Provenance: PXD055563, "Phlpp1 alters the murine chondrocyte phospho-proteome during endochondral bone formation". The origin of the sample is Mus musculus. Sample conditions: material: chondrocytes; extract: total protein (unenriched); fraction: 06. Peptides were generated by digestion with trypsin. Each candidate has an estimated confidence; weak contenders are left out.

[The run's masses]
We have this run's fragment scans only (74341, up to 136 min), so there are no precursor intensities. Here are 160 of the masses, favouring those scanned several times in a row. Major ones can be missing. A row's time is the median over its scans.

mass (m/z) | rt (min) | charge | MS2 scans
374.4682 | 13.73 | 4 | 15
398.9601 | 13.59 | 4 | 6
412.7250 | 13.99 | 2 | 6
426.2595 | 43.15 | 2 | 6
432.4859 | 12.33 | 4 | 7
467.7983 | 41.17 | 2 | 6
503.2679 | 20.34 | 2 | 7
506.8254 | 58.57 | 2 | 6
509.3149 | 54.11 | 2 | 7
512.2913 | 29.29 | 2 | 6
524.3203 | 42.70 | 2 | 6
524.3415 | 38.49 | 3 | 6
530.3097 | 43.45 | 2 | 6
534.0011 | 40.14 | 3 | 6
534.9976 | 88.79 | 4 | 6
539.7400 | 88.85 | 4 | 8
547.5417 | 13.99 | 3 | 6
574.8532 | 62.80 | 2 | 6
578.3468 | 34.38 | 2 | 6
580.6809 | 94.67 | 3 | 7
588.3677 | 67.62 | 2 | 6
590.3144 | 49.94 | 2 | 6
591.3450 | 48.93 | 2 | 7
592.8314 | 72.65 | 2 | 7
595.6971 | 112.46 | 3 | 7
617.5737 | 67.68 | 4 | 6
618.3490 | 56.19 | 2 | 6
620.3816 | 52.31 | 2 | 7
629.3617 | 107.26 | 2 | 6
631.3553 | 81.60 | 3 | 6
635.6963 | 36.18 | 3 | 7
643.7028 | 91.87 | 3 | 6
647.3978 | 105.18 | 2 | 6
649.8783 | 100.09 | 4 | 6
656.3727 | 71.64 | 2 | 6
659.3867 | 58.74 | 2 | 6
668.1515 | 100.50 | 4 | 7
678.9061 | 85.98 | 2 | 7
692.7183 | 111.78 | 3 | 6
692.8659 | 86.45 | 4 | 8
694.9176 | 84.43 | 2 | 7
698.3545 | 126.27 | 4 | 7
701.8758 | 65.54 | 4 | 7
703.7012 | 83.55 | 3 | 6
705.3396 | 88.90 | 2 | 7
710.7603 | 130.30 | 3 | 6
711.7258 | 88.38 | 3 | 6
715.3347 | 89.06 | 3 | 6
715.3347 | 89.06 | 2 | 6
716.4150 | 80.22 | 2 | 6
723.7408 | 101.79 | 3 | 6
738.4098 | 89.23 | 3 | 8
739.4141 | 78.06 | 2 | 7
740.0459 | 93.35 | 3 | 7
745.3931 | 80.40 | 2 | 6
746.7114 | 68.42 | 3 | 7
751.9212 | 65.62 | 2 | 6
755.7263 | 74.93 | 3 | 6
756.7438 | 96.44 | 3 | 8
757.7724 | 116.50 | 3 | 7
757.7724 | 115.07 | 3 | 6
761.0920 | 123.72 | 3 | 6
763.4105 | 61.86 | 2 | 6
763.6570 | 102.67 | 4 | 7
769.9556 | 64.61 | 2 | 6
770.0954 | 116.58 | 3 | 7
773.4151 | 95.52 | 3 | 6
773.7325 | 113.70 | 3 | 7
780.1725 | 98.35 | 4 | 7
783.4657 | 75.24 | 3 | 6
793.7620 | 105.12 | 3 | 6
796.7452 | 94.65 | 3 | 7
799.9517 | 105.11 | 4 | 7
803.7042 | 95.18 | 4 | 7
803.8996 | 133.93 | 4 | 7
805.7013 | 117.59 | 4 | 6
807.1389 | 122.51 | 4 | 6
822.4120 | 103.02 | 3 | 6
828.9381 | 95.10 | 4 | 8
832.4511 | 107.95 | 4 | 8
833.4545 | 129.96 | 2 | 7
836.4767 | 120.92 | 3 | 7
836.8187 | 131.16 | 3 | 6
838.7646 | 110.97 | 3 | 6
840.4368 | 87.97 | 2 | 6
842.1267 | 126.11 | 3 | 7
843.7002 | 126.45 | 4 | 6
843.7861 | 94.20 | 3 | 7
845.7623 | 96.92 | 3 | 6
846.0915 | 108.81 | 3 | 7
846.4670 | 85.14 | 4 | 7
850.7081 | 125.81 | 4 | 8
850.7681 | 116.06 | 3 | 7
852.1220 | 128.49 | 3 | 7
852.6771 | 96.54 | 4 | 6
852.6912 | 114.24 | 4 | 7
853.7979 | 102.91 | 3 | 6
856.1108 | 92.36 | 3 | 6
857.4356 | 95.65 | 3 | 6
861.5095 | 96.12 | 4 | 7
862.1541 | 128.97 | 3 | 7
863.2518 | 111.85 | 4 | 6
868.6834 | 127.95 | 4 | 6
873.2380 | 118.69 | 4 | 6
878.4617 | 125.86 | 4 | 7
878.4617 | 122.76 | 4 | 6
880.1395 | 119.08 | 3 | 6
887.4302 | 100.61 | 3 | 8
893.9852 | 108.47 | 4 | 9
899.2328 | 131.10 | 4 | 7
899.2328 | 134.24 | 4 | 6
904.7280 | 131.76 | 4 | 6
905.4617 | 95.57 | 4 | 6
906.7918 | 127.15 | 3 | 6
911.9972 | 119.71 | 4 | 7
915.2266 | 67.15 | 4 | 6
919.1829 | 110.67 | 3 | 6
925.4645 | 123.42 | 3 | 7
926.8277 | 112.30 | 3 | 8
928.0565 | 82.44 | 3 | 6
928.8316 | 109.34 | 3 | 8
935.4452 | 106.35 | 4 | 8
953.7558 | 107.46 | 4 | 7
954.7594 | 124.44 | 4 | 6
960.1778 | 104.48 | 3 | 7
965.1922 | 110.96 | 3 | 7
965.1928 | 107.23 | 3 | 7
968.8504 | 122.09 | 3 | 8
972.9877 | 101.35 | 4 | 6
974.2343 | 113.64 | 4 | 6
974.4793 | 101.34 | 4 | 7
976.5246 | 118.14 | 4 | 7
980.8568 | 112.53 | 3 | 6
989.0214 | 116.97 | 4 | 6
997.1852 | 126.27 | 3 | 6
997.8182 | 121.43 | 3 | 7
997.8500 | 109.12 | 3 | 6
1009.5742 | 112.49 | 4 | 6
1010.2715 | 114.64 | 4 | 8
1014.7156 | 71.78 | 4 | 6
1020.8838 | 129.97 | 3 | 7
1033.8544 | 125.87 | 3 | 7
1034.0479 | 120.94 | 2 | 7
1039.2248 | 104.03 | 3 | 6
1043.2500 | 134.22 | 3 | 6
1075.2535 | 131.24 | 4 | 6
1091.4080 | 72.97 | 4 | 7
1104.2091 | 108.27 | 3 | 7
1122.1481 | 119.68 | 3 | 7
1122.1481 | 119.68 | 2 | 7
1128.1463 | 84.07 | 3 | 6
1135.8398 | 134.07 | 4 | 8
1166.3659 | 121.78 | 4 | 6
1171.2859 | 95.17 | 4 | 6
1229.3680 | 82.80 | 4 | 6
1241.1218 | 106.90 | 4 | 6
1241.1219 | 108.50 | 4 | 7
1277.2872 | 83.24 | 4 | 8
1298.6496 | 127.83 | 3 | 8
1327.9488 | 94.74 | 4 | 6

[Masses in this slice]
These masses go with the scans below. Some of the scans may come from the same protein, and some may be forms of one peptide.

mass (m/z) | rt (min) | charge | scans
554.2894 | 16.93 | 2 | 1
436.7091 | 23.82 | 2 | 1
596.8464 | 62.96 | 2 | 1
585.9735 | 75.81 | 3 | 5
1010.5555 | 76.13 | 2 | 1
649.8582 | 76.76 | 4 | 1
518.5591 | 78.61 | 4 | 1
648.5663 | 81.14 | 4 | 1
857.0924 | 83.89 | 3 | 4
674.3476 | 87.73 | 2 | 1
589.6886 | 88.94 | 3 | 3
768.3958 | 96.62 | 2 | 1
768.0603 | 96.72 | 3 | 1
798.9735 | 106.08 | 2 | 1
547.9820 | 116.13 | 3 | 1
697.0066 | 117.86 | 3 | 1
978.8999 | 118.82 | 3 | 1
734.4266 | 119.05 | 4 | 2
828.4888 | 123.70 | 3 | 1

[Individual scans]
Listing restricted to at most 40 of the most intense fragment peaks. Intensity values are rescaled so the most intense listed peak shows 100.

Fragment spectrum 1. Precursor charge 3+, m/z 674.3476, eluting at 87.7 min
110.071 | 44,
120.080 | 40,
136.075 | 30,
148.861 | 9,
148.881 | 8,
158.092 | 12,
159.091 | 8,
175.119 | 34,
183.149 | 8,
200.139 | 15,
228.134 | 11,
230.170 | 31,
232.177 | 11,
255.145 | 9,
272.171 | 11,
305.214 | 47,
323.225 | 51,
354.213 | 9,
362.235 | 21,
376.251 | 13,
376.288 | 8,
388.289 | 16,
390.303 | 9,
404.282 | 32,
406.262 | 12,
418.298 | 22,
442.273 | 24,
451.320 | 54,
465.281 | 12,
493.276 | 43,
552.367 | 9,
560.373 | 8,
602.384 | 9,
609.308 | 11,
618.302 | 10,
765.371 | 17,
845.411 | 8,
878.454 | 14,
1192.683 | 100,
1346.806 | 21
Shortlist:
- (tmtpro)-GMPPGGGGEVLFSC(cam)PVR, high, 90%
Source protein: RNA 3'-terminal phosphate cyclase-like protein (Rcl1, Q9JJT0)
Annotation:
110.071 | 44 [none],
120.080 | 40 [imm. F],
136.075 | 30 [none],
148.861 | 9 [none],
148.881 | 8 [none],
158.092 | 12 [y1-NH3],
159.091 | 8 [none],
175.119 | 34 [y1],
183.149 | 8 [none],
200.139 | 15 [none],
228.134 | 11 [none],
230.170 | 31 [none],
232.177 | 11 [none],
255.145 | 9 [none],
272.171 | 11 [none],
305.214 | 47 [tag ion],
323.225 | 51 [none],
354.213 | 9 [y3-NH3],
362.235 | 21 [b1],
376.251 | 13 [none],
376.288 | 8 [none],
388.289 | 16 [none],
390.303 | 9 [none],
404.282 | 32 [none],
406.262 | 12 [none],
418.298 | 22 [none],
442.273 | 24 [none],
451.320 | 54 [none],
465.281 | 12 [a2],
493.276 | 43 [b2],
552.367 | 9 [none],
560.373 | 8 [none],
602.384 | 9 [none],
609.308 | 11 [none],
618.302 | 10 [y5],
765.371 | 17 [y6],
845.411 | 8 [none],
878.454 | 14 [y7],
1192.683 | 100 [none],
1346.806 | 21 [none]

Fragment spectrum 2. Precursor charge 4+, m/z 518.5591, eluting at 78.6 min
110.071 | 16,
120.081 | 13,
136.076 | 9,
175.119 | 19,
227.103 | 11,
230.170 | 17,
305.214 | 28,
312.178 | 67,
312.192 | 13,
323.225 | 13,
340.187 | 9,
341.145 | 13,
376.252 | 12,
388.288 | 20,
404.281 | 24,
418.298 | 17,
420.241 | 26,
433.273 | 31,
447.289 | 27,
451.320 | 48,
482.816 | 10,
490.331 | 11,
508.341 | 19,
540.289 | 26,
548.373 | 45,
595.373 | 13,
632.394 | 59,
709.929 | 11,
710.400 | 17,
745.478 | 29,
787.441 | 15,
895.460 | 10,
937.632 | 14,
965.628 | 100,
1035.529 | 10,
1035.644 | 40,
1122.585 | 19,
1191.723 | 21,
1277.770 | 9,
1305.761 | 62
Shortlist:
- (tmtpro)-DLK(tmtpro)PENLILDHR, high, 90%
- (tmtpro)-DLK(tmtpro)PENILLDHR, very low, 5%
The sequence fits with Ile and with Leu.
Source protein: Isoform Beta of cGMP-dependent protein kinase 1 (Prkg1, P0C605-2) (or a close relative)
Annotation for the first candidate:
110.071 | 16 [imm. H],
120.081 | 13 [none],
136.076 | 9 [none],
175.119 | 19 [y1],
227.103 | 11 [none],
230.170 | 17 [none],
305.214 | 28 [tag ion],
312.178 | 67 [y2],
312.192 | 13 [none],
323.225 | 13 [none],
340.187 | 9 [none],
341.145 | 13 [internal-PEN],
376.252 | 12 [none],
388.288 | 20 [none],
404.281 | 24 [none],
418.298 | 17 [none],
420.241 | 26 [b1],
433.273 | 31 [none],
447.289 | 27 [none],
451.320 | 48 [none],
482.816 | 10 [none],
490.331 | 11 [none],
508.341 | 19 [none],
540.289 | 26 [y4],
548.373 | 45 [none],
595.373 | 13 [none],
632.394 | 59 [none],
709.929 | 11 [b7++],
710.400 | 17 [none],
745.478 | 29 [none],
787.441 | 15 [none],
895.460 | 10 [none],
937.632 | 14 [a3],
965.628 | 100 [b3],
1035.529 | 10 [none],
1035.644 | 40 [none],
1122.585 | 19 [none],
1191.723 | 21 [b5],
1277.770 | 9 [a6],
1305.761 | 62 [b6]

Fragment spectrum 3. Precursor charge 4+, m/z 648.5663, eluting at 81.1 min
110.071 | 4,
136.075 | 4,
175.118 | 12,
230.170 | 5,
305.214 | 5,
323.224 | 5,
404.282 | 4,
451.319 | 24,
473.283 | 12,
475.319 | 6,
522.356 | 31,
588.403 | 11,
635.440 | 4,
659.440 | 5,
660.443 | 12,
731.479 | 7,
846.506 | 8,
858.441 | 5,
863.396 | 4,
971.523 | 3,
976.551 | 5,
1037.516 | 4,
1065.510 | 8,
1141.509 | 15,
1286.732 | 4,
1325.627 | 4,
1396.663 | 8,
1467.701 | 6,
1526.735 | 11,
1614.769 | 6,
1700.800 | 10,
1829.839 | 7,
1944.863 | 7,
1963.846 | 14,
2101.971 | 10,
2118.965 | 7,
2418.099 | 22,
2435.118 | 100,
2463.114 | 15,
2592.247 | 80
Shortlist: no reliable match

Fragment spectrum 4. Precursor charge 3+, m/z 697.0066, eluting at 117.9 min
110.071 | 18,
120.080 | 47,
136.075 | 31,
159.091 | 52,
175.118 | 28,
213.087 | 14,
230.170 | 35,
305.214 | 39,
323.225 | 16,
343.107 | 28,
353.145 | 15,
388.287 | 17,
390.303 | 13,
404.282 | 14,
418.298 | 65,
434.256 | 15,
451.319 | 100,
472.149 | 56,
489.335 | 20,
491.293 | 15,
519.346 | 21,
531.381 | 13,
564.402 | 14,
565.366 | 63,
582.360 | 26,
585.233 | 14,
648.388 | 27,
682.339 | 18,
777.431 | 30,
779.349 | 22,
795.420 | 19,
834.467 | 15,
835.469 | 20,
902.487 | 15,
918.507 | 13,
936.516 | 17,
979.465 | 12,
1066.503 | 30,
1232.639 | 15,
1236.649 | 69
Shortlist:
- (tmtpro)-EM(ox)TLWESLGETWMR, moderate, 75%
Source protein: Epidermal growth factor receptor kinase substrate 8-like protein 2 (Eps8l2, Q99K30), if the peptide is right
Annotation:
110.071 | 18 [none],
120.080 | 47 [none],
136.075 | 31 [none],
159.091 | 52 [imm. W],
175.118 | 28 [y1],
213.087 | 14 [none],
230.170 | 35 [none],
305.214 | 39 [tag ion],
323.225 | 16 [none],
343.107 | 28 [none],
353.145 | 15 [none],
388.287 | 17 [none],
390.303 | 13 [none],
404.282 | 14 [none],
418.298 | 65 [none],
434.256 | 15 [b1],
451.319 | 100 [none],
472.149 | 56 [none],
489.335 | 20 [none],
491.293 | 15 [none],
519.346 | 21 [none],
531.381 | 13 [none],
564.402 | 14 [none],
565.366 | 63 [none],
582.360 | 26 [none],
585.233 | 14 [none],
648.388 | 27 [none],
682.339 | 18 [b3],
777.431 | 30 [none],
779.349 | 22 [y6],
795.420 | 19 [b4],
834.467 | 15 [none],
835.469 | 20 [none],
902.487 | 15 [none],
918.507 | 13 [none],
936.516 | 17 [none],
979.465 | 12 [y8],
1066.503 | 30 [none],
1232.639 | 15 [none],
1236.649 | 69 [none]

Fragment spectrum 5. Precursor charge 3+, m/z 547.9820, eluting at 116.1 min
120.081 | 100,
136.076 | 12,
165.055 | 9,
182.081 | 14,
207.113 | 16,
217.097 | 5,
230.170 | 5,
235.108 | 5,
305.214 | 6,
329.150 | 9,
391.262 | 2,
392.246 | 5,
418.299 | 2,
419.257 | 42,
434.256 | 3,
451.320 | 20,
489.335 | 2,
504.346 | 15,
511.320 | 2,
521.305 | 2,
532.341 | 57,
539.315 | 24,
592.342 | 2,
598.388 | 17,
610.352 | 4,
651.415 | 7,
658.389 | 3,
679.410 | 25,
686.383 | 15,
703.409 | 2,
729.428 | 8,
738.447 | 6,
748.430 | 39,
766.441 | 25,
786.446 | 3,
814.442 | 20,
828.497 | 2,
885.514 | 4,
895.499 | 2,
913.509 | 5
Shortlist:
- (tmtpro)-SFFQVMFK(tmtpro), very high, 99%
Source protein: RNA 3'-terminal phosphate cyclase-like protein (Rcl1, Q9JJT0)
Annotation:
120.081 | 100 [imm. F],
136.076 | 12 [none],
165.055 | 9 [none],
182.081 | 14 [none],
207.113 | 16 [none],
217.097 | 5 [none],
230.170 | 5 [none],
235.108 | 5 [none],
305.214 | 6 [tag ion],
329.150 | 9 [none],
391.262 | 2 [none],
392.246 | 5 [b1],
418.299 | 2 [none],
419.257 | 42 [none],
434.256 | 3 [none],
451.320 | 20 [y1],
489.335 | 2 [none],
504.346 | 15 [none],
511.320 | 2 [a2],
521.305 | 2 [b2-H2O],
532.341 | 57 [none],
539.315 | 24 [b2],
592.342 | 2 [none],
598.388 | 17 [y2],
610.352 | 4 [none],
651.415 | 7 [none],
658.389 | 3 [a3],
679.410 | 25 [none],
686.383 | 15 [b3],
703.409 | 2 [none],
729.428 | 8 [y3],
738.447 | 6 [none],
748.430 | 39 [none],
766.441 | 25 [none],
786.446 | 3 [a4],
814.442 | 20 [b4],
828.497 | 2 [y4],
885.514 | 4 [a5],
895.499 | 2 [b5-H2O],
913.509 | 5 [b5]

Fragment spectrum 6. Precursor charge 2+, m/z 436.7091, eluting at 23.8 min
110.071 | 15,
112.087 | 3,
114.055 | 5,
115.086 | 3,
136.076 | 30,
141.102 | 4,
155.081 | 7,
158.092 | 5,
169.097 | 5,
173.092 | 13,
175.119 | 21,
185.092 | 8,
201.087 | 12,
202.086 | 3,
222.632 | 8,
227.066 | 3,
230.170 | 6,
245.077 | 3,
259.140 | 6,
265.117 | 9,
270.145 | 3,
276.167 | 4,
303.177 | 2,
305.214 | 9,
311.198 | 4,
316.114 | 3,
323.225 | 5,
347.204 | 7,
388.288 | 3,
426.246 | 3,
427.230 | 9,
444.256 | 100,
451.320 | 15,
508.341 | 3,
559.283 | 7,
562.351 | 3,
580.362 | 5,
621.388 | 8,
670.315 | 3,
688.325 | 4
Shortlist:
- (ac)-AAEDPATR, very high, 99%
Source protein: N-acetylgalactosamine kinase (Galk2, Q68FH4)
Annotation:
110.071 | 15 [none],
112.087 | 3 [imm. R-NH3],
114.055 | 5 [b1],
115.086 | 3 [none],
136.076 | 30 [none],
141.102 | 4 [internal-PA-CO],
155.081 | 7 [internal-AT-H2O],
158.092 | 5 [y1-NH3],
169.097 | 5 [internal-PA],
173.092 | 13 [internal-AT],
175.119 | 21 [y1],
185.092 | 8 [b2],
201.087 | 12 [internal-AE],
202.086 | 3 [none],
222.632 | 8 [y4++],
227.066 | 3 [internal-ED-H2O],
230.170 | 6 [none],
245.077 | 3 [internal-ED],
259.140 | 6 [y2-NH3],
265.117 | 9 [none],
270.145 | 3 [internal-PAT],
276.167 | 4 [y2],
303.177 | 2 [none],
305.214 | 9 [none],
311.198 | 4 [none],
316.114 | 3 [internal-AED],
323.225 | 5 [none],
347.204 | 7 [y3],
388.288 | 3 [none],
426.246 | 3 [y4-H2O],
427.230 | 9 [y4-NH3],
444.256 | 100 [y4],
451.320 | 15 [none],
508.341 | 3 [none],
559.283 | 7 [y5],
562.351 | 3 [none],
580.362 | 5 [none],
621.388 | 8 [none],
670.315 | 3 [y6-H2O],
688.325 | 4 [y6]

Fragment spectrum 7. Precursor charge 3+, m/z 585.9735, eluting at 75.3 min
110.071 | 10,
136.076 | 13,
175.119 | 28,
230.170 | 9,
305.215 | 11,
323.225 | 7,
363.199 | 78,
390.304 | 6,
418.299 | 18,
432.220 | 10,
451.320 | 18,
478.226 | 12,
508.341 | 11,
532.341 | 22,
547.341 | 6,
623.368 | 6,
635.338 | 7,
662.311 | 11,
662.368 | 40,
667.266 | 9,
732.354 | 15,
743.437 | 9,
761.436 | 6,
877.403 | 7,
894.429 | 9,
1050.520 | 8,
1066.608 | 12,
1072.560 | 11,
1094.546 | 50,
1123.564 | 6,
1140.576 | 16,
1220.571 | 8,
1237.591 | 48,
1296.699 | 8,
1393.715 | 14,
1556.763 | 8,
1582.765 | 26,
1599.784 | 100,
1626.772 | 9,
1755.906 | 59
Shortlist: unknown

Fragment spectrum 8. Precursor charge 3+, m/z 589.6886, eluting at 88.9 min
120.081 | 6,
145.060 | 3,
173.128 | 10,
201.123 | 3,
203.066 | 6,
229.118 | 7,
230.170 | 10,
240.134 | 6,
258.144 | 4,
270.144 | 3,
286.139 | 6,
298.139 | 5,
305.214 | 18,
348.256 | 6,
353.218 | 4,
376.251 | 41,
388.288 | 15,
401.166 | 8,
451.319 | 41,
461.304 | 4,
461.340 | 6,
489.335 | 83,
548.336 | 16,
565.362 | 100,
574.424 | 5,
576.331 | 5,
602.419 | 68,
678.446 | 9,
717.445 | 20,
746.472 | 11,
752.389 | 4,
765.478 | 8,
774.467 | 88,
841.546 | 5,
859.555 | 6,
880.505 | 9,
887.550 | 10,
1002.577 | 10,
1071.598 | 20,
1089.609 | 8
Shortlist:
- (tmtpro)-AILN(deam)GIDSINK(tmtpro), very high, 99%
Source protein: Structural maintenance of chromosomes protein 3 (Smc3, Q9CW03)
Annotation:
120.081 | 6 [none],
145.060 | 3 [none],
173.128 | 10 [internal-SI-CO],
201.123 | 3 [internal-SI],
203.066 | 6 [internal-DS],
229.118 | 7 [internal-LN(deam)],
230.170 | 10 [none],
240.134 | 6 [none],
258.144 | 4 [none],
270.144 | 3 [none],
286.139 | 6 [internal-LN(deam)G],
298.139 | 5 [none],
305.214 | 18 [tag ion],
348.256 | 6 [a1],
353.218 | 4 [none],
376.251 | 41 [b1],
388.288 | 15 [none],
401.166 | 8 [internal-N(deam)GID],
451.319 | 41 [y1],
461.304 | 4 [none],
461.340 | 6 [a2],
489.335 | 83 [b2],
548.336 | 16 [y2-NH3],
565.362 | 100 [y2],
574.424 | 5 [a3],
576.331 | 5 [none],
602.419 | 68 [b3],
678.446 | 9 [y3],
717.445 | 20 [b4],
746.472 | 11 [a5],
752.389 | 4 [none],
765.478 | 8 [y4],
774.467 | 88 [b5],
841.546 | 5 [none],
859.555 | 6 [a6],
880.505 | 9 [y5],
887.550 | 10 [b6],
1002.577 | 10 [b7],
1071.598 | 20 [b8-H2O],
1089.609 | 8 [b8]

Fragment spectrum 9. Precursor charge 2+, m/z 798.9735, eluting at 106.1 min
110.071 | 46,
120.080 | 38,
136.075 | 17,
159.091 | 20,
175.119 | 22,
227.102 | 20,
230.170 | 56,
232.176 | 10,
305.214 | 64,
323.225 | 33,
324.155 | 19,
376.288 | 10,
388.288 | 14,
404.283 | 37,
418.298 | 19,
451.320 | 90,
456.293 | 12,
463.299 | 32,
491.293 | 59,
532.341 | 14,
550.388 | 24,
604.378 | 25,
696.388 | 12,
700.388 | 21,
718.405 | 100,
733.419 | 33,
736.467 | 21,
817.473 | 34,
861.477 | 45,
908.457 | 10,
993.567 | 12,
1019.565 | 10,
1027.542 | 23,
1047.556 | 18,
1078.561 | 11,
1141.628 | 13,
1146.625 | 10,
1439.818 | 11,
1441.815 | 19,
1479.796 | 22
Shortlist:
- (tmtpro)-WIEQWVK(tmtpro), very high, 99%
Source protein: Adenylate kinase isoenzyme 6 (Ak6, Q8VCP8)
Annotation:
110.071 | 46 [none],
120.080 | 38 [none],
136.075 | 17 [none],
159.091 | 20 [imm. W],
175.119 | 22 [none],
227.102 | 20 [none],
230.170 | 56 [none],
232.176 | 10 [none],
305.214 | 64 [tag ion],
323.225 | 33 [none],
324.155 | 19 [none],
376.288 | 10 [none],
388.288 | 14 [none],
404.283 | 37 [none],
418.298 | 19 [none],
451.320 | 90 [y1],
456.293 | 12 [none],
463.299 | 32 [a1],
491.293 | 59 [b1],
532.341 | 14 [none],
550.388 | 24 [y2],
604.378 | 25 [b2],
696.388 | 12 [none],
700.388 | 21 [none],
718.405 | 100 [none],
733.419 | 33 [b3],
736.467 | 21 [y3],
817.473 | 34 [none],
861.477 | 45 [b4],
908.457 | 10 [none],
993.567 | 12 [y5],
1019.565 | 10 [a5],
1027.542 | 23 [none],
1047.556 | 18 [b5],
1078.561 | 11 [none],
1141.628 | 13 [none],
1146.625 | 10 [b6],
1439.818 | 11 [none],
1441.815 | 19 [none],
1479.796 | 22 [none]

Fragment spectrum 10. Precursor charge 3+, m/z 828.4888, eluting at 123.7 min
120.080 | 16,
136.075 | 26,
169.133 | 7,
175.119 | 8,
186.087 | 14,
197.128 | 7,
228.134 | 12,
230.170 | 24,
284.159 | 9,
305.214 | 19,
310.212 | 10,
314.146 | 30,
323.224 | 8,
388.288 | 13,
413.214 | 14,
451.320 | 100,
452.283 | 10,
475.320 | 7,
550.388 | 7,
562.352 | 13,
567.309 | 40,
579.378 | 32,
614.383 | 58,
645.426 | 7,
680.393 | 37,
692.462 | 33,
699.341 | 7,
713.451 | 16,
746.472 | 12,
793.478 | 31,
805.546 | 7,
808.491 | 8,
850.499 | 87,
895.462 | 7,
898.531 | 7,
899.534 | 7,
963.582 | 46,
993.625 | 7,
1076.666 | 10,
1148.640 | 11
Shortlist:
- NAQVAQSPVLLLGGAASTLLQK(tmtpro), high, 90%
Source protein: 2-hydroxyacyl-CoA lyase 2 (Ilvbl, Q8BU33)
Annotation:
120.080 | 16 [none],
136.075 | 26 [none],
169.133 | 7 [none],
175.119 | 8 [none],
186.087 | 14 [b2],
197.128 | 7 [none],
228.134 | 12 [internal-LGG],
230.170 | 24 [none],
284.159 | 9 [internal-SPV],
305.214 | 19 [tag ion],
310.212 | 10 [internal-PVL],
314.146 | 30 [b3],
323.224 | 8 [none],
388.288 | 13 [none],
413.214 | 14 [b4],
451.320 | 100 [y1],
452.283 | 10 [none],
475.320 | 7 [none],
550.388 | 7 [none],
562.352 | 13 [y2-NH3],
567.309 | 40 [none],
579.378 | 32 [y2],
614.383 | 58 [none],
645.426 | 7 [none],
680.393 | 37 [none],
692.462 | 33 [y3],
699.341 | 7 [b7],
713.451 | 16 [none],
746.472 | 12 [none],
793.478 | 31 [none],
805.546 | 7 [y4],
808.491 | 8 [none],
850.499 | 87 [none],
895.462 | 7 [b9],
898.531 | 7 [none],
899.534 | 7 [none],
963.582 | 46 [none],
993.625 | 7 [y6],
1076.666 | 10 [none],
1148.640 | 11 [none]

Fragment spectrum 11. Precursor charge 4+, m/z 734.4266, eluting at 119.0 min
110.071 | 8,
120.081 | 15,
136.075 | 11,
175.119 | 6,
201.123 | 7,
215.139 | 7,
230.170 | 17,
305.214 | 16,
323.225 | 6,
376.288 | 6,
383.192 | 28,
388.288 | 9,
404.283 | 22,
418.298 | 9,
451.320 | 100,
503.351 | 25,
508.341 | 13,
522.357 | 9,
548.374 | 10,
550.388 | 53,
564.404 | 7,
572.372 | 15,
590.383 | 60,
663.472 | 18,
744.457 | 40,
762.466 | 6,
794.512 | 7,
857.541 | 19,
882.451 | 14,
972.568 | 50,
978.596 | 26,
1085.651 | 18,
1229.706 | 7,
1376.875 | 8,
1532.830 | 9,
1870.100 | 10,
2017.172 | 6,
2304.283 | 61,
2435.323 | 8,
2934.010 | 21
Shortlist:
- (tmtpro)-VVSPGIDLSGLTLQSNAPSMLVK(tmtpro), very high, 99%
Source protein: Mothers against decapentaplegic homolog 4 (Smad4, P97471)
Annotation:
110.071 | 8 [none],
120.081 | 15 [none],
136.075 | 11 [none],
175.119 | 6 [none],
201.123 | 7 [internal-LS],
215.139 | 7 [internal-LT],
230.170 | 17 [none],
305.214 | 16 [tag ion],
323.225 | 6 [none],
376.288 | 6 [a1],
383.192 | 28 [internal-PGID],
388.288 | 9 [none],
404.283 | 22 [b1],
418.298 | 9 [none],
451.320 | 100 [y1],
503.351 | 25 [b2],
508.341 | 13 [none],
522.357 | 9 [none],
548.374 | 10 [none],
550.388 | 53 [y2],
564.404 | 7 [none],
572.372 | 15 [b3-H2O],
590.383 | 60 [b3],
663.472 | 18 [y3],
744.457 | 40 [b5],
762.466 | 6 [none],
794.512 | 7 [y4],
857.541 | 19 [b6],
882.451 | 14 [none],
972.568 | 50 [b7],
978.596 | 26 [y6],
1085.651 | 18 [b8],
1229.706 | 7 [b10],
1376.875 | 8 [none],
1532.830 | 9 [none],
1870.100 | 10 [none],
2017.172 | 6 [none],
2304.283 | 61 [none],
2435.323 | 8 [none],
2934.010 | 21 [none]

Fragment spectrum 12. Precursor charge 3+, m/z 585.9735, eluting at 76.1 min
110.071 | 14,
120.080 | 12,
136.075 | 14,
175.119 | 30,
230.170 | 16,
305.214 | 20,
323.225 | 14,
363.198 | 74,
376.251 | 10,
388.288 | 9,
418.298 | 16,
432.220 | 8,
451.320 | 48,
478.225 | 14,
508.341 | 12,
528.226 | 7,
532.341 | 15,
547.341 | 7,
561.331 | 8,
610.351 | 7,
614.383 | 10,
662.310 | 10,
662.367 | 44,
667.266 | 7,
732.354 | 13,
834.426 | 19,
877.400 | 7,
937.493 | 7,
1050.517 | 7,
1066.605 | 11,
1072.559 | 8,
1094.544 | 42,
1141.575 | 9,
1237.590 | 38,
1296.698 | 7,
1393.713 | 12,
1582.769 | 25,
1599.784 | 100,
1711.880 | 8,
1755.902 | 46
Shortlist: unknown

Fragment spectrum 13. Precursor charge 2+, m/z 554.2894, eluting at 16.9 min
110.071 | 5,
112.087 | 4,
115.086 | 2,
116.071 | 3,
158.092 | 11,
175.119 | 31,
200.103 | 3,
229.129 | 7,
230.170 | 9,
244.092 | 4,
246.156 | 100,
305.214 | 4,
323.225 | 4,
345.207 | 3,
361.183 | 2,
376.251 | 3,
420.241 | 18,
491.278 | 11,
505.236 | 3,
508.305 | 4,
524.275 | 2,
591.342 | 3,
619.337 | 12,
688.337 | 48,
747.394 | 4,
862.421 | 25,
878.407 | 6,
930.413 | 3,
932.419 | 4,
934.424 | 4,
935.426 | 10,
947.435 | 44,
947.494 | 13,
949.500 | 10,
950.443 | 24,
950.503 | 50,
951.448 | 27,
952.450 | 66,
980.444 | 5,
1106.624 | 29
Shortlist:
- (tmtpro)-DAQQDAR, very high, 99%
Source protein: Structural maintenance of chromosomes protein 3 (Smc3, Q9CW03)
Annotation:
110.071 | 5 [none],
112.087 | 4 [imm. R-NH3],
115.086 | 2 [none],
116.071 | 3 [none],
158.092 | 11 [y1-NH3],
175.119 | 31 [y1],
200.103 | 3 [internal-AQ],
229.129 | 7 [y2-NH3],
230.170 | 9 [none],
244.092 | 4 [internal-QD],
246.156 | 100 [y2],
305.214 | 4 [tag ion],
323.225 | 4 [none],
345.207 | 3 [none],
361.183 | 2 [y3],
376.251 | 3 [none],
420.241 | 18 [b1],
491.278 | 11 [b2],
505.236 | 3 [none],
508.305 | 4 [none],
524.275 | 2 [none],
591.342 | 3 [a3],
619.337 | 12 [b3],
688.337 | 48 [y6],
747.394 | 4 [b4],
862.421 | 25 [b5],
878.407 | 6 [none],
930.413 | 3 [none],
932.419 | 4 [none],
934.424 | 4 [none],
935.426 | 10 [none],
947.435 | 44 [none],
947.494 | 13 [none],
949.500 | 10 [none],
950.443 | 24 [none],
950.503 | 50 [none],
951.448 | 27 [none],
952.450 | 66 [none],
980.444 | 5 [none],
1106.624 | 29 [none]

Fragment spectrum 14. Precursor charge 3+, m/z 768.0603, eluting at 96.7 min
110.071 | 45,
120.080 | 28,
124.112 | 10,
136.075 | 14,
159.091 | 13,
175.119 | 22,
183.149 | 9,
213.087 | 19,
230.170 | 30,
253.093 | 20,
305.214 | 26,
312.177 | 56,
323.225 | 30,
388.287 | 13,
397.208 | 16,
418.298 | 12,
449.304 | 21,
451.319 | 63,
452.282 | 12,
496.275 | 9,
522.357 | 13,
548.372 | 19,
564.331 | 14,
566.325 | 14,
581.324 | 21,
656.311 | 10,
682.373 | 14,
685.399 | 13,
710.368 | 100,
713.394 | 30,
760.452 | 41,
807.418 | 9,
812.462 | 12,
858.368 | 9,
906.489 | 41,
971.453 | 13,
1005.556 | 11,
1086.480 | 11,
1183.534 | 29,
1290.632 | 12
Shortlist:
- (tmtpro)-FEEPVVLPDLSDQTDHR isolated at M+1, very high, 99%
Source protein: Neurogenic locus notch homolog protein 1 (Notch1, Q01705)
Annotation:
110.071 | 45 [imm. H],
120.080 | 28 [imm. F],
124.112 | 10 [none],
136.075 | 14 [none],
159.091 | 13 [none],
175.119 | 22 [y1],
183.149 | 9 [none],
213.087 | 19 [internal-PD],
230.170 | 30 [none],
253.093 | 20 [internal-DH],
305.214 | 26 [tag ion],
312.177 | 56 [y2],
323.225 | 30 [none],
388.287 | 13 [none],
397.208 | 16 [none],
418.298 | 12 [none],
449.304 | 21 [none],
451.319 | 63 [none],
452.282 | 12 [b1],
496.275 | 9 [none],
522.357 | 13 [none],
548.372 | 19 [none],
564.331 | 14 [none],
566.325 | 14 [none],
581.324 | 21 [b2],
656.311 | 10 [y5],
682.373 | 14 [a3],
685.399 | 13 [none],
710.368 | 100 [b3],
713.394 | 30 [none],
760.452 | 41 [none],
807.418 | 9 [b4],
812.462 | 12 [none],
858.368 | 9 [y7],
906.489 | 41 [b5],
971.453 | 13 [y8],
1005.556 | 11 [b6],
1086.480 | 11 [y9],
1183.534 | 29 [y10],
1290.632 | 12 [none]

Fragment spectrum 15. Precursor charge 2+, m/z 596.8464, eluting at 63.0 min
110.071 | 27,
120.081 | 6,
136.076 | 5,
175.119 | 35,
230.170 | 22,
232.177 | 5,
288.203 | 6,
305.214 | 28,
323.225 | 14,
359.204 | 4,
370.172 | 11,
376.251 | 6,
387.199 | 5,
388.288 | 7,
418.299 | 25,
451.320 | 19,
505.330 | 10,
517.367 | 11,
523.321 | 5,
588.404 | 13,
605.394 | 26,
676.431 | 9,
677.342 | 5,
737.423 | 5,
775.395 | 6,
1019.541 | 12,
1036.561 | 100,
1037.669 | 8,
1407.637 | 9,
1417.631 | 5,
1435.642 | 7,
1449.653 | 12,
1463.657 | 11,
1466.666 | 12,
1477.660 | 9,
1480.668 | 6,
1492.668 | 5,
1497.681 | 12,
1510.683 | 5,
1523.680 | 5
Shortlist:
- (tmtpro)-LSISTPDR, high, 95%
Source protein: DIS3-like exonuclease 2 (Dis3l2, Q8CI75)
Annotation:
110.071 | 27 [none],
120.081 | 6 [none],
136.076 | 5 [none],
175.119 | 35 [y1],
230.170 | 22 [none],
232.177 | 5 [none],
288.203 | 6 [none],
305.214 | 28 [tag ion],
323.225 | 14 [none],
359.204 | 4 [none],
370.172 | 11 [y3-NH3],
376.251 | 6 [none],
387.199 | 5 [y3],
388.288 | 7 [none],
418.299 | 25 [b1],
451.320 | 19 [none],
505.330 | 10 [b2],
517.367 | 11 [none],
523.321 | 5 [none],
588.404 | 13 [none],
605.394 | 26 [none],
676.431 | 9 [none],
677.342 | 5 [none],
737.423 | 5 [none],
775.395 | 6 [y7],
1019.541 | 12 [none],
1036.561 | 100 [none],
1037.669 | 8 [none],
1407.637 | 9 [none],
1417.631 | 5 [none],
1435.642 | 7 [none],
1449.653 | 12 [none],
1463.657 | 11 [none],
1466.666 | 12 [none],
1477.660 | 9 [none],
1480.668 | 6 [none],
1492.668 | 5 [none],
1497.681 | 12 [none],
1510.683 | 5 [none],
1523.680 | 5 [none]

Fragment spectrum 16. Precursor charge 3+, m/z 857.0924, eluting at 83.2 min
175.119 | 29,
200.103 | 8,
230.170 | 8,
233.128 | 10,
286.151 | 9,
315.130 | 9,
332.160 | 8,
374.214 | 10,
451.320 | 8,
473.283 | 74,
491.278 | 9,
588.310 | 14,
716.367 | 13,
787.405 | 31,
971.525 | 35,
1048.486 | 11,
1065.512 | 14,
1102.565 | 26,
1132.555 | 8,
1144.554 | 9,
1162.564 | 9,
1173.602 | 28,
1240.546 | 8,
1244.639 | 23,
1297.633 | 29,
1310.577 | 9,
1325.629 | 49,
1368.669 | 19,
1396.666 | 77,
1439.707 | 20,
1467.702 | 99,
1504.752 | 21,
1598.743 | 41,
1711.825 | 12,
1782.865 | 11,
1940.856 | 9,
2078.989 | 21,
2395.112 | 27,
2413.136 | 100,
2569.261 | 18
Shortlist:
- (tmtpro)-ADRDESSPYAAMLAAQDVAQR, very high, 99%
Source protein: Small ribosomal subunit protein uS11 (Rps14, P62264)
Annotation:
175.119 | 29 [y1],
200.103 | 8 [internal-AQ],
230.170 | 8 [none],
233.128 | 10 [none],
286.151 | 9 [y2-NH3],
315.130 | 9 [internal-AQD],
332.160 | 8 [internal-PYA],
374.214 | 10 [y3],
451.320 | 8 [none],
473.283 | 74 [y4],
491.278 | 9 [b2],
588.310 | 14 [y5],
716.367 | 13 [y6],
787.405 | 31 [y7],
971.525 | 35 [y9],
1048.486 | 11 [b7-NH3],
1065.512 | 14 [b7],
1102.565 | 26 [y10],
1132.555 | 8 [none],
1144.554 | 9 [b8-H2O],
1162.564 | 9 [b8],
1173.602 | 28 [y11],
1240.546 | 8 [none],
1244.639 | 23 [y12],
1297.633 | 29 [a9],
1310.577 | 9 [none],
1325.629 | 49 [b9],
1368.669 | 19 [a10],
1396.666 | 77 [b10],
1439.707 | 20 [a11],
1467.702 | 99 [b11],
1504.752 | 21 [y14],
1598.743 | 41 [b12],
1711.825 | 12 [b13],
1782.865 | 11 [b14],
1940.856 | 9 [none],
2078.989 | 21 [y19],
2395.112 | 27 [none],
2413.136 | 100 [none],
2569.261 | 18 [p]

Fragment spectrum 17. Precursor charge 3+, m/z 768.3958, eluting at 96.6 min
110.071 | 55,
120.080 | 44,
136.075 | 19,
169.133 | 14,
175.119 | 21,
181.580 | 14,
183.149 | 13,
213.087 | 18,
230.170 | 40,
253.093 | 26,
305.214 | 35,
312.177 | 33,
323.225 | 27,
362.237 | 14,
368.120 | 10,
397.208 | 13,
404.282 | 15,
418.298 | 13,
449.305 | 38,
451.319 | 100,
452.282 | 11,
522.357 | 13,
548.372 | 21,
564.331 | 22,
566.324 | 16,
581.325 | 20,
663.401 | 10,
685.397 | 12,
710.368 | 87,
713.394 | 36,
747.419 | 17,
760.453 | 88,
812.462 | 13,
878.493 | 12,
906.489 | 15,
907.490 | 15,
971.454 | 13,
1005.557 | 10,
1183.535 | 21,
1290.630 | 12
Shortlist:
- (tmtpro)-FEEPVVLPDLSDQTDHR isolated at M+2, very high, 99%
Source protein: Neurogenic locus notch homolog protein 1 (Notch1, Q01705)
Annotation:
110.071 | 55 [imm. H],
120.080 | 44 [imm. F],
136.075 | 19 [none],
169.133 | 14 [none],
175.119 | 21 [y1],
181.580 | 14 [none],
183.149 | 13 [none],
213.087 | 18 [none],
230.170 | 40 [none],
253.093 | 26 [none],
305.214 | 35 [tag ion],
312.177 | 33 [y2],
323.225 | 27 [none],
362.237 | 14 [none],
368.120 | 10 [none],
397.208 | 13 [none],
404.282 | 15 [none],
418.298 | 13 [none],
449.305 | 38 [none],
451.319 | 100 [none],
452.282 | 11 [b1],
522.357 | 13 [none],
548.372 | 21 [none],
564.331 | 22 [none],
566.324 | 16 [none],
581.325 | 20 [b2],
663.401 | 10 [none],
685.397 | 12 [none],
710.368 | 87 [b3],
713.394 | 36 [none],
747.419 | 17 [none],
760.453 | 88 [none],
812.462 | 13 [none],
878.493 | 12 [a5],
906.489 | 15 [b5],
907.490 | 15 [b5 isotope],
971.454 | 13 [y8],
1005.557 | 10 [b6],
1183.535 | 21 [y10],
1290.630 | 12 [none]

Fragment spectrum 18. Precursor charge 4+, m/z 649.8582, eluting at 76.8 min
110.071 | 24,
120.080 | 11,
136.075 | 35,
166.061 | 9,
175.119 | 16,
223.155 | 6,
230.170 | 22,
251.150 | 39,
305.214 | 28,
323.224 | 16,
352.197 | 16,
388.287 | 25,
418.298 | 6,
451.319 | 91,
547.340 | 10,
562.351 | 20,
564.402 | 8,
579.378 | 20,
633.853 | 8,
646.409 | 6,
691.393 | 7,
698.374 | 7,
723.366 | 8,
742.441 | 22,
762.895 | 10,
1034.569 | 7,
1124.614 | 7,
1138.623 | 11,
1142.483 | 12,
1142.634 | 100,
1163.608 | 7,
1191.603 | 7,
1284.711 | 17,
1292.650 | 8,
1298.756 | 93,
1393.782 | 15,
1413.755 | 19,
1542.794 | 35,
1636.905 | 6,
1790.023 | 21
Shortlist:
- LHTLEEEK(tmtpro)EELAQYQK(tmtpro), very high, 99%
Source protein: Structural maintenance of chromosomes protein 3 (Smc3, Q9CW03)
Annotation:
110.071 | 24 [imm. H],
120.080 | 11 [none],
136.075 | 35 [imm. Y],
166.061 | 9 [none],
175.119 | 16 [none],
223.155 | 6 [a2],
230.170 | 22 [none],
251.150 | 39 [b2],
305.214 | 28 [tag ion],
323.224 | 16 [none],
352.197 | 16 [b3],
388.287 | 25 [none],
418.298 | 6 [none],
451.319 | 91 [y1],
547.340 | 10 [none],
562.351 | 20 [y2-NH3],
564.402 | 8 [none],
579.378 | 20 [y2],
633.853 | 8 [b8-H2O++],
646.409 | 6 [none],
691.393 | 7 [internal-EEK(tmtpro)],
698.374 | 7 [b9-H2O++],
723.366 | 8 [b6],
742.441 | 22 [y3],
762.895 | 10 [b10-H2O++],
1034.569 | 7 [none],
1124.614 | 7 [none],
1138.623 | 11 [none],
1142.483 | 12 [none],
1142.634 | 100 [none],
1163.608 | 7 [none],
1191.603 | 7 [none],
1284.711 | 17 [b8],
1292.650 | 8 [none],
1298.756 | 93 [none],
1393.782 | 15 [none],
1413.755 | 19 [b9],
1542.794 | 35 [b10],
1636.905 | 6 [none],
1790.023 | 21 [none]

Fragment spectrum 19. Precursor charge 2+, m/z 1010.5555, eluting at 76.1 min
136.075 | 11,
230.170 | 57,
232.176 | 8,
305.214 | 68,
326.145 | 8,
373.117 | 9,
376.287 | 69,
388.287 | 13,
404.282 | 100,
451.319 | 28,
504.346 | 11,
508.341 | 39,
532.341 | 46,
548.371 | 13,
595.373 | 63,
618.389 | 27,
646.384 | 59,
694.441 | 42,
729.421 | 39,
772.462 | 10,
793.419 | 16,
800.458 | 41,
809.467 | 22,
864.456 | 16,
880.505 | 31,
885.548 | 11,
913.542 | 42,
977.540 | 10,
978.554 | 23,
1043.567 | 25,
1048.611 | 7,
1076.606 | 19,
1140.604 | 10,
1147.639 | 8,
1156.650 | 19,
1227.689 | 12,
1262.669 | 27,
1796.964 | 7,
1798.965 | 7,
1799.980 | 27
Shortlist:
- (tmtpro)-VQNM(ox)ALYADVSGK(tmtpro), very high, 99%
Source protein: Translocon-associated protein subunit delta (Ssr4, Q62186)
Annotation:
136.075 | 11 [imm. Y],
230.170 | 57 [none],
232.176 | 8 [none],
305.214 | 68 [tag ion],
326.145 | 8 [none],
373.117 | 9 [none],
376.287 | 69 [a1],
388.287 | 13 [none],
404.282 | 100 [b1],
451.319 | 28 [y1],
504.346 | 11 [a2],
508.341 | 39 [y2],
532.341 | 46 [b2],
548.371 | 13 [none],
595.373 | 63 [y3],
618.389 | 27 [a3],
646.384 | 59 [b3],
694.441 | 42 [y4],
729.421 | 39 [b4-CH4SO],
772.462 | 10 [none],
793.419 | 16 [b4],
800.458 | 41 [b5-CH4SO],
809.467 | 22 [y5],
864.456 | 16 [b5],
880.505 | 31 [y6],
885.548 | 11 [none],
913.542 | 42 [b6-CH4SO],
977.540 | 10 [b6],
978.554 | 23 [p-CH4SO++],
1043.567 | 25 [y7],
1048.611 | 7 [none],
1076.606 | 19 [b7-CH4SO],
1140.604 | 10 [b7],
1147.639 | 8 [b8-CH4SO],
1156.650 | 19 [y8],
1227.689 | 12 [y9],
1262.669 | 27 [b9-CH4SO],
1796.964 | 7 [none],
1798.965 | 7 [none],
1799.980 | 27 [none]

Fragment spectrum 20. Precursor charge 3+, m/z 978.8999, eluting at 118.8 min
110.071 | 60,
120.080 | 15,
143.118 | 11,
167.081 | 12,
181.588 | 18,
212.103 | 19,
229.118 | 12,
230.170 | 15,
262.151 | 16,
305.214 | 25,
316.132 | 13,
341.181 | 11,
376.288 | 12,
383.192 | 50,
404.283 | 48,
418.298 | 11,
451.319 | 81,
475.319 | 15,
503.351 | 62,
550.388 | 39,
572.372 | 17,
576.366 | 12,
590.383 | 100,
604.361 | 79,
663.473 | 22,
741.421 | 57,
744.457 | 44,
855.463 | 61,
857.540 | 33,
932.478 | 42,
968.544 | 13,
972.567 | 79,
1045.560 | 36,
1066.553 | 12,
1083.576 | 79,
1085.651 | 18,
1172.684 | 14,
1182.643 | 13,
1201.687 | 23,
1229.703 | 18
The same neutral mass as scan 11, in a different charge state and at about the same time. Recurring here: scan 11's b5, b6, b7, b8, b10, y1, y2 and y3.
Shortlist:
- (tmtpro)-VVSPGIDLSGLTLQSNAPSMLVK(tmtpro), very high, 99%
Source protein: Mothers against decapentaplegic homolog 4 (Smad4, P97471)
Annotation:
110.071 | 60 [none],
120.080 | 15 [none],
143.118 | 11 [none],
167.081 | 12 [none],
181.588 | 18 [none],
212.103 | 19 [none],
229.118 | 12 [internal-ID],
230.170 | 15 [none],
262.151 | 16 [none],
305.214 | 25 [tag ion],
316.132 | 13 [internal-PSM],
341.181 | 11 [internal-VSPG],
376.288 | 12 [a1],
383.192 | 50 [internal-PGID],
404.283 | 48 [b1],
418.298 | 11 [none],
451.319 | 81 [y1],
475.319 | 15 [none],
503.351 | 62 [b2],
550.388 | 39 [y2],
572.372 | 17 [b3-H2O],
576.366 | 12 [none],
590.383 | 100 [b3],
604.361 | 79 [none],
663.473 | 22 [y3],
741.421 | 57 [none],
744.457 | 44 [b5],
855.463 | 61 [none],
857.540 | 33 [b6],
932.478 | 42 [none],
968.544 | 13 [none],
972.567 | 79 [b7],
1045.560 | 36 [none],
1066.553 | 12 [none],
1083.576 | 79 [none],
1085.651 | 18 [b8],
1172.684 | 14 [b9],
1182.643 | 13 [none],
1201.687 | 23 [none],
1229.703 | 18 [b10]

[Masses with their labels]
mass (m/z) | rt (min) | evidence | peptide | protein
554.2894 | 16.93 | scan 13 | (tmtpro)-DAQQDAR | Smc3
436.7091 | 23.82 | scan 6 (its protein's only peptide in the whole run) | (ac)-AAEDPATR | Galk2 (rests on one peptide)
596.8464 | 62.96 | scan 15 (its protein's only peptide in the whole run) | (tmtpro)-LSISTPDR | Dis3l2 (rests on one peptide)
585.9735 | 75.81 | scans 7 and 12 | unknown | -
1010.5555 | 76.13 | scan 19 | (tmtpro)-VQNM(ox)ALYADVSGK(tmtpro) | Ssr4
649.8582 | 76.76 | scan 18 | LHTLEEEK(tmtpro)EELAQYQK(tmtpro) | Smc3
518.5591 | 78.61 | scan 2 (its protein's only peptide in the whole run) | (tmtpro)-DLK(tmtpro)PENLILDHR | Prkg1 (or a close relative) (rests on one peptide)
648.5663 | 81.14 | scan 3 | unknown | -
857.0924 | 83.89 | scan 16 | (tmtpro)-ADRDESSPYAAMLAAQDVAQR | Rps14
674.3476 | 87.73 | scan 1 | (tmtpro)-GMPPGGGGEVLFSC(cam)PVR | Rcl1
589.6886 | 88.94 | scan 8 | (tmtpro)-AILN(deam)GIDSINK(tmtpro) | Smc3
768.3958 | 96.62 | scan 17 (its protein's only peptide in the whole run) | (tmtpro)-FEEPVVLPDLSDQTDHR isolated at M+2 | Notch1 (rests on one peptide)
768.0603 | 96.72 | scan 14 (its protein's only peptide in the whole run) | (tmtpro)-FEEPVVLPDLSDQTDHR isolated at M+1 | Notch1 (rests on one peptide)
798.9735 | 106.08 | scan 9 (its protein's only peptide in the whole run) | (tmtpro)-WIEQWVK(tmtpro) | Ak6 (rests on one peptide)
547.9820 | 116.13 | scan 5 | (tmtpro)-SFFQVMFK(tmtpro) | Rcl1
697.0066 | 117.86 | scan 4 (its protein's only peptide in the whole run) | (tmtpro)-EM(ox)TLWESLGETWMR (uncertain) | Eps8l2, if the peptide is right (rests on one peptide)
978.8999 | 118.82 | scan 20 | (tmtpro)-VVSPGIDLSGLTLQSNAPSMLVK(tmtpro) | Smad4
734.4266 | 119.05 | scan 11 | (tmtpro)-VVSPGIDLSGLTLQSNAPSMLVK(tmtpro) | Smad4
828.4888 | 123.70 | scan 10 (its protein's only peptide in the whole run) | NAQVAQSPVLLLGGAASTLLQK(tmtpro) | Ilvbl (rests on one peptide)

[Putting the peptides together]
- Scans 1 and 5: 2 peptides of RNA 3'-terminal phosphate cyclase-like protein (Rcl1, Q9JJT0). These scans cover residues 158-174 and 333-340 of its 373 residues.
- Scans 8, 13 and 18: 3 peptides of Structural maintenance of chromosomes protein 3 (Smc3, Q9CW03). These scans cover residues 200-215, 258-264 and 504-514 of its 1217 residues.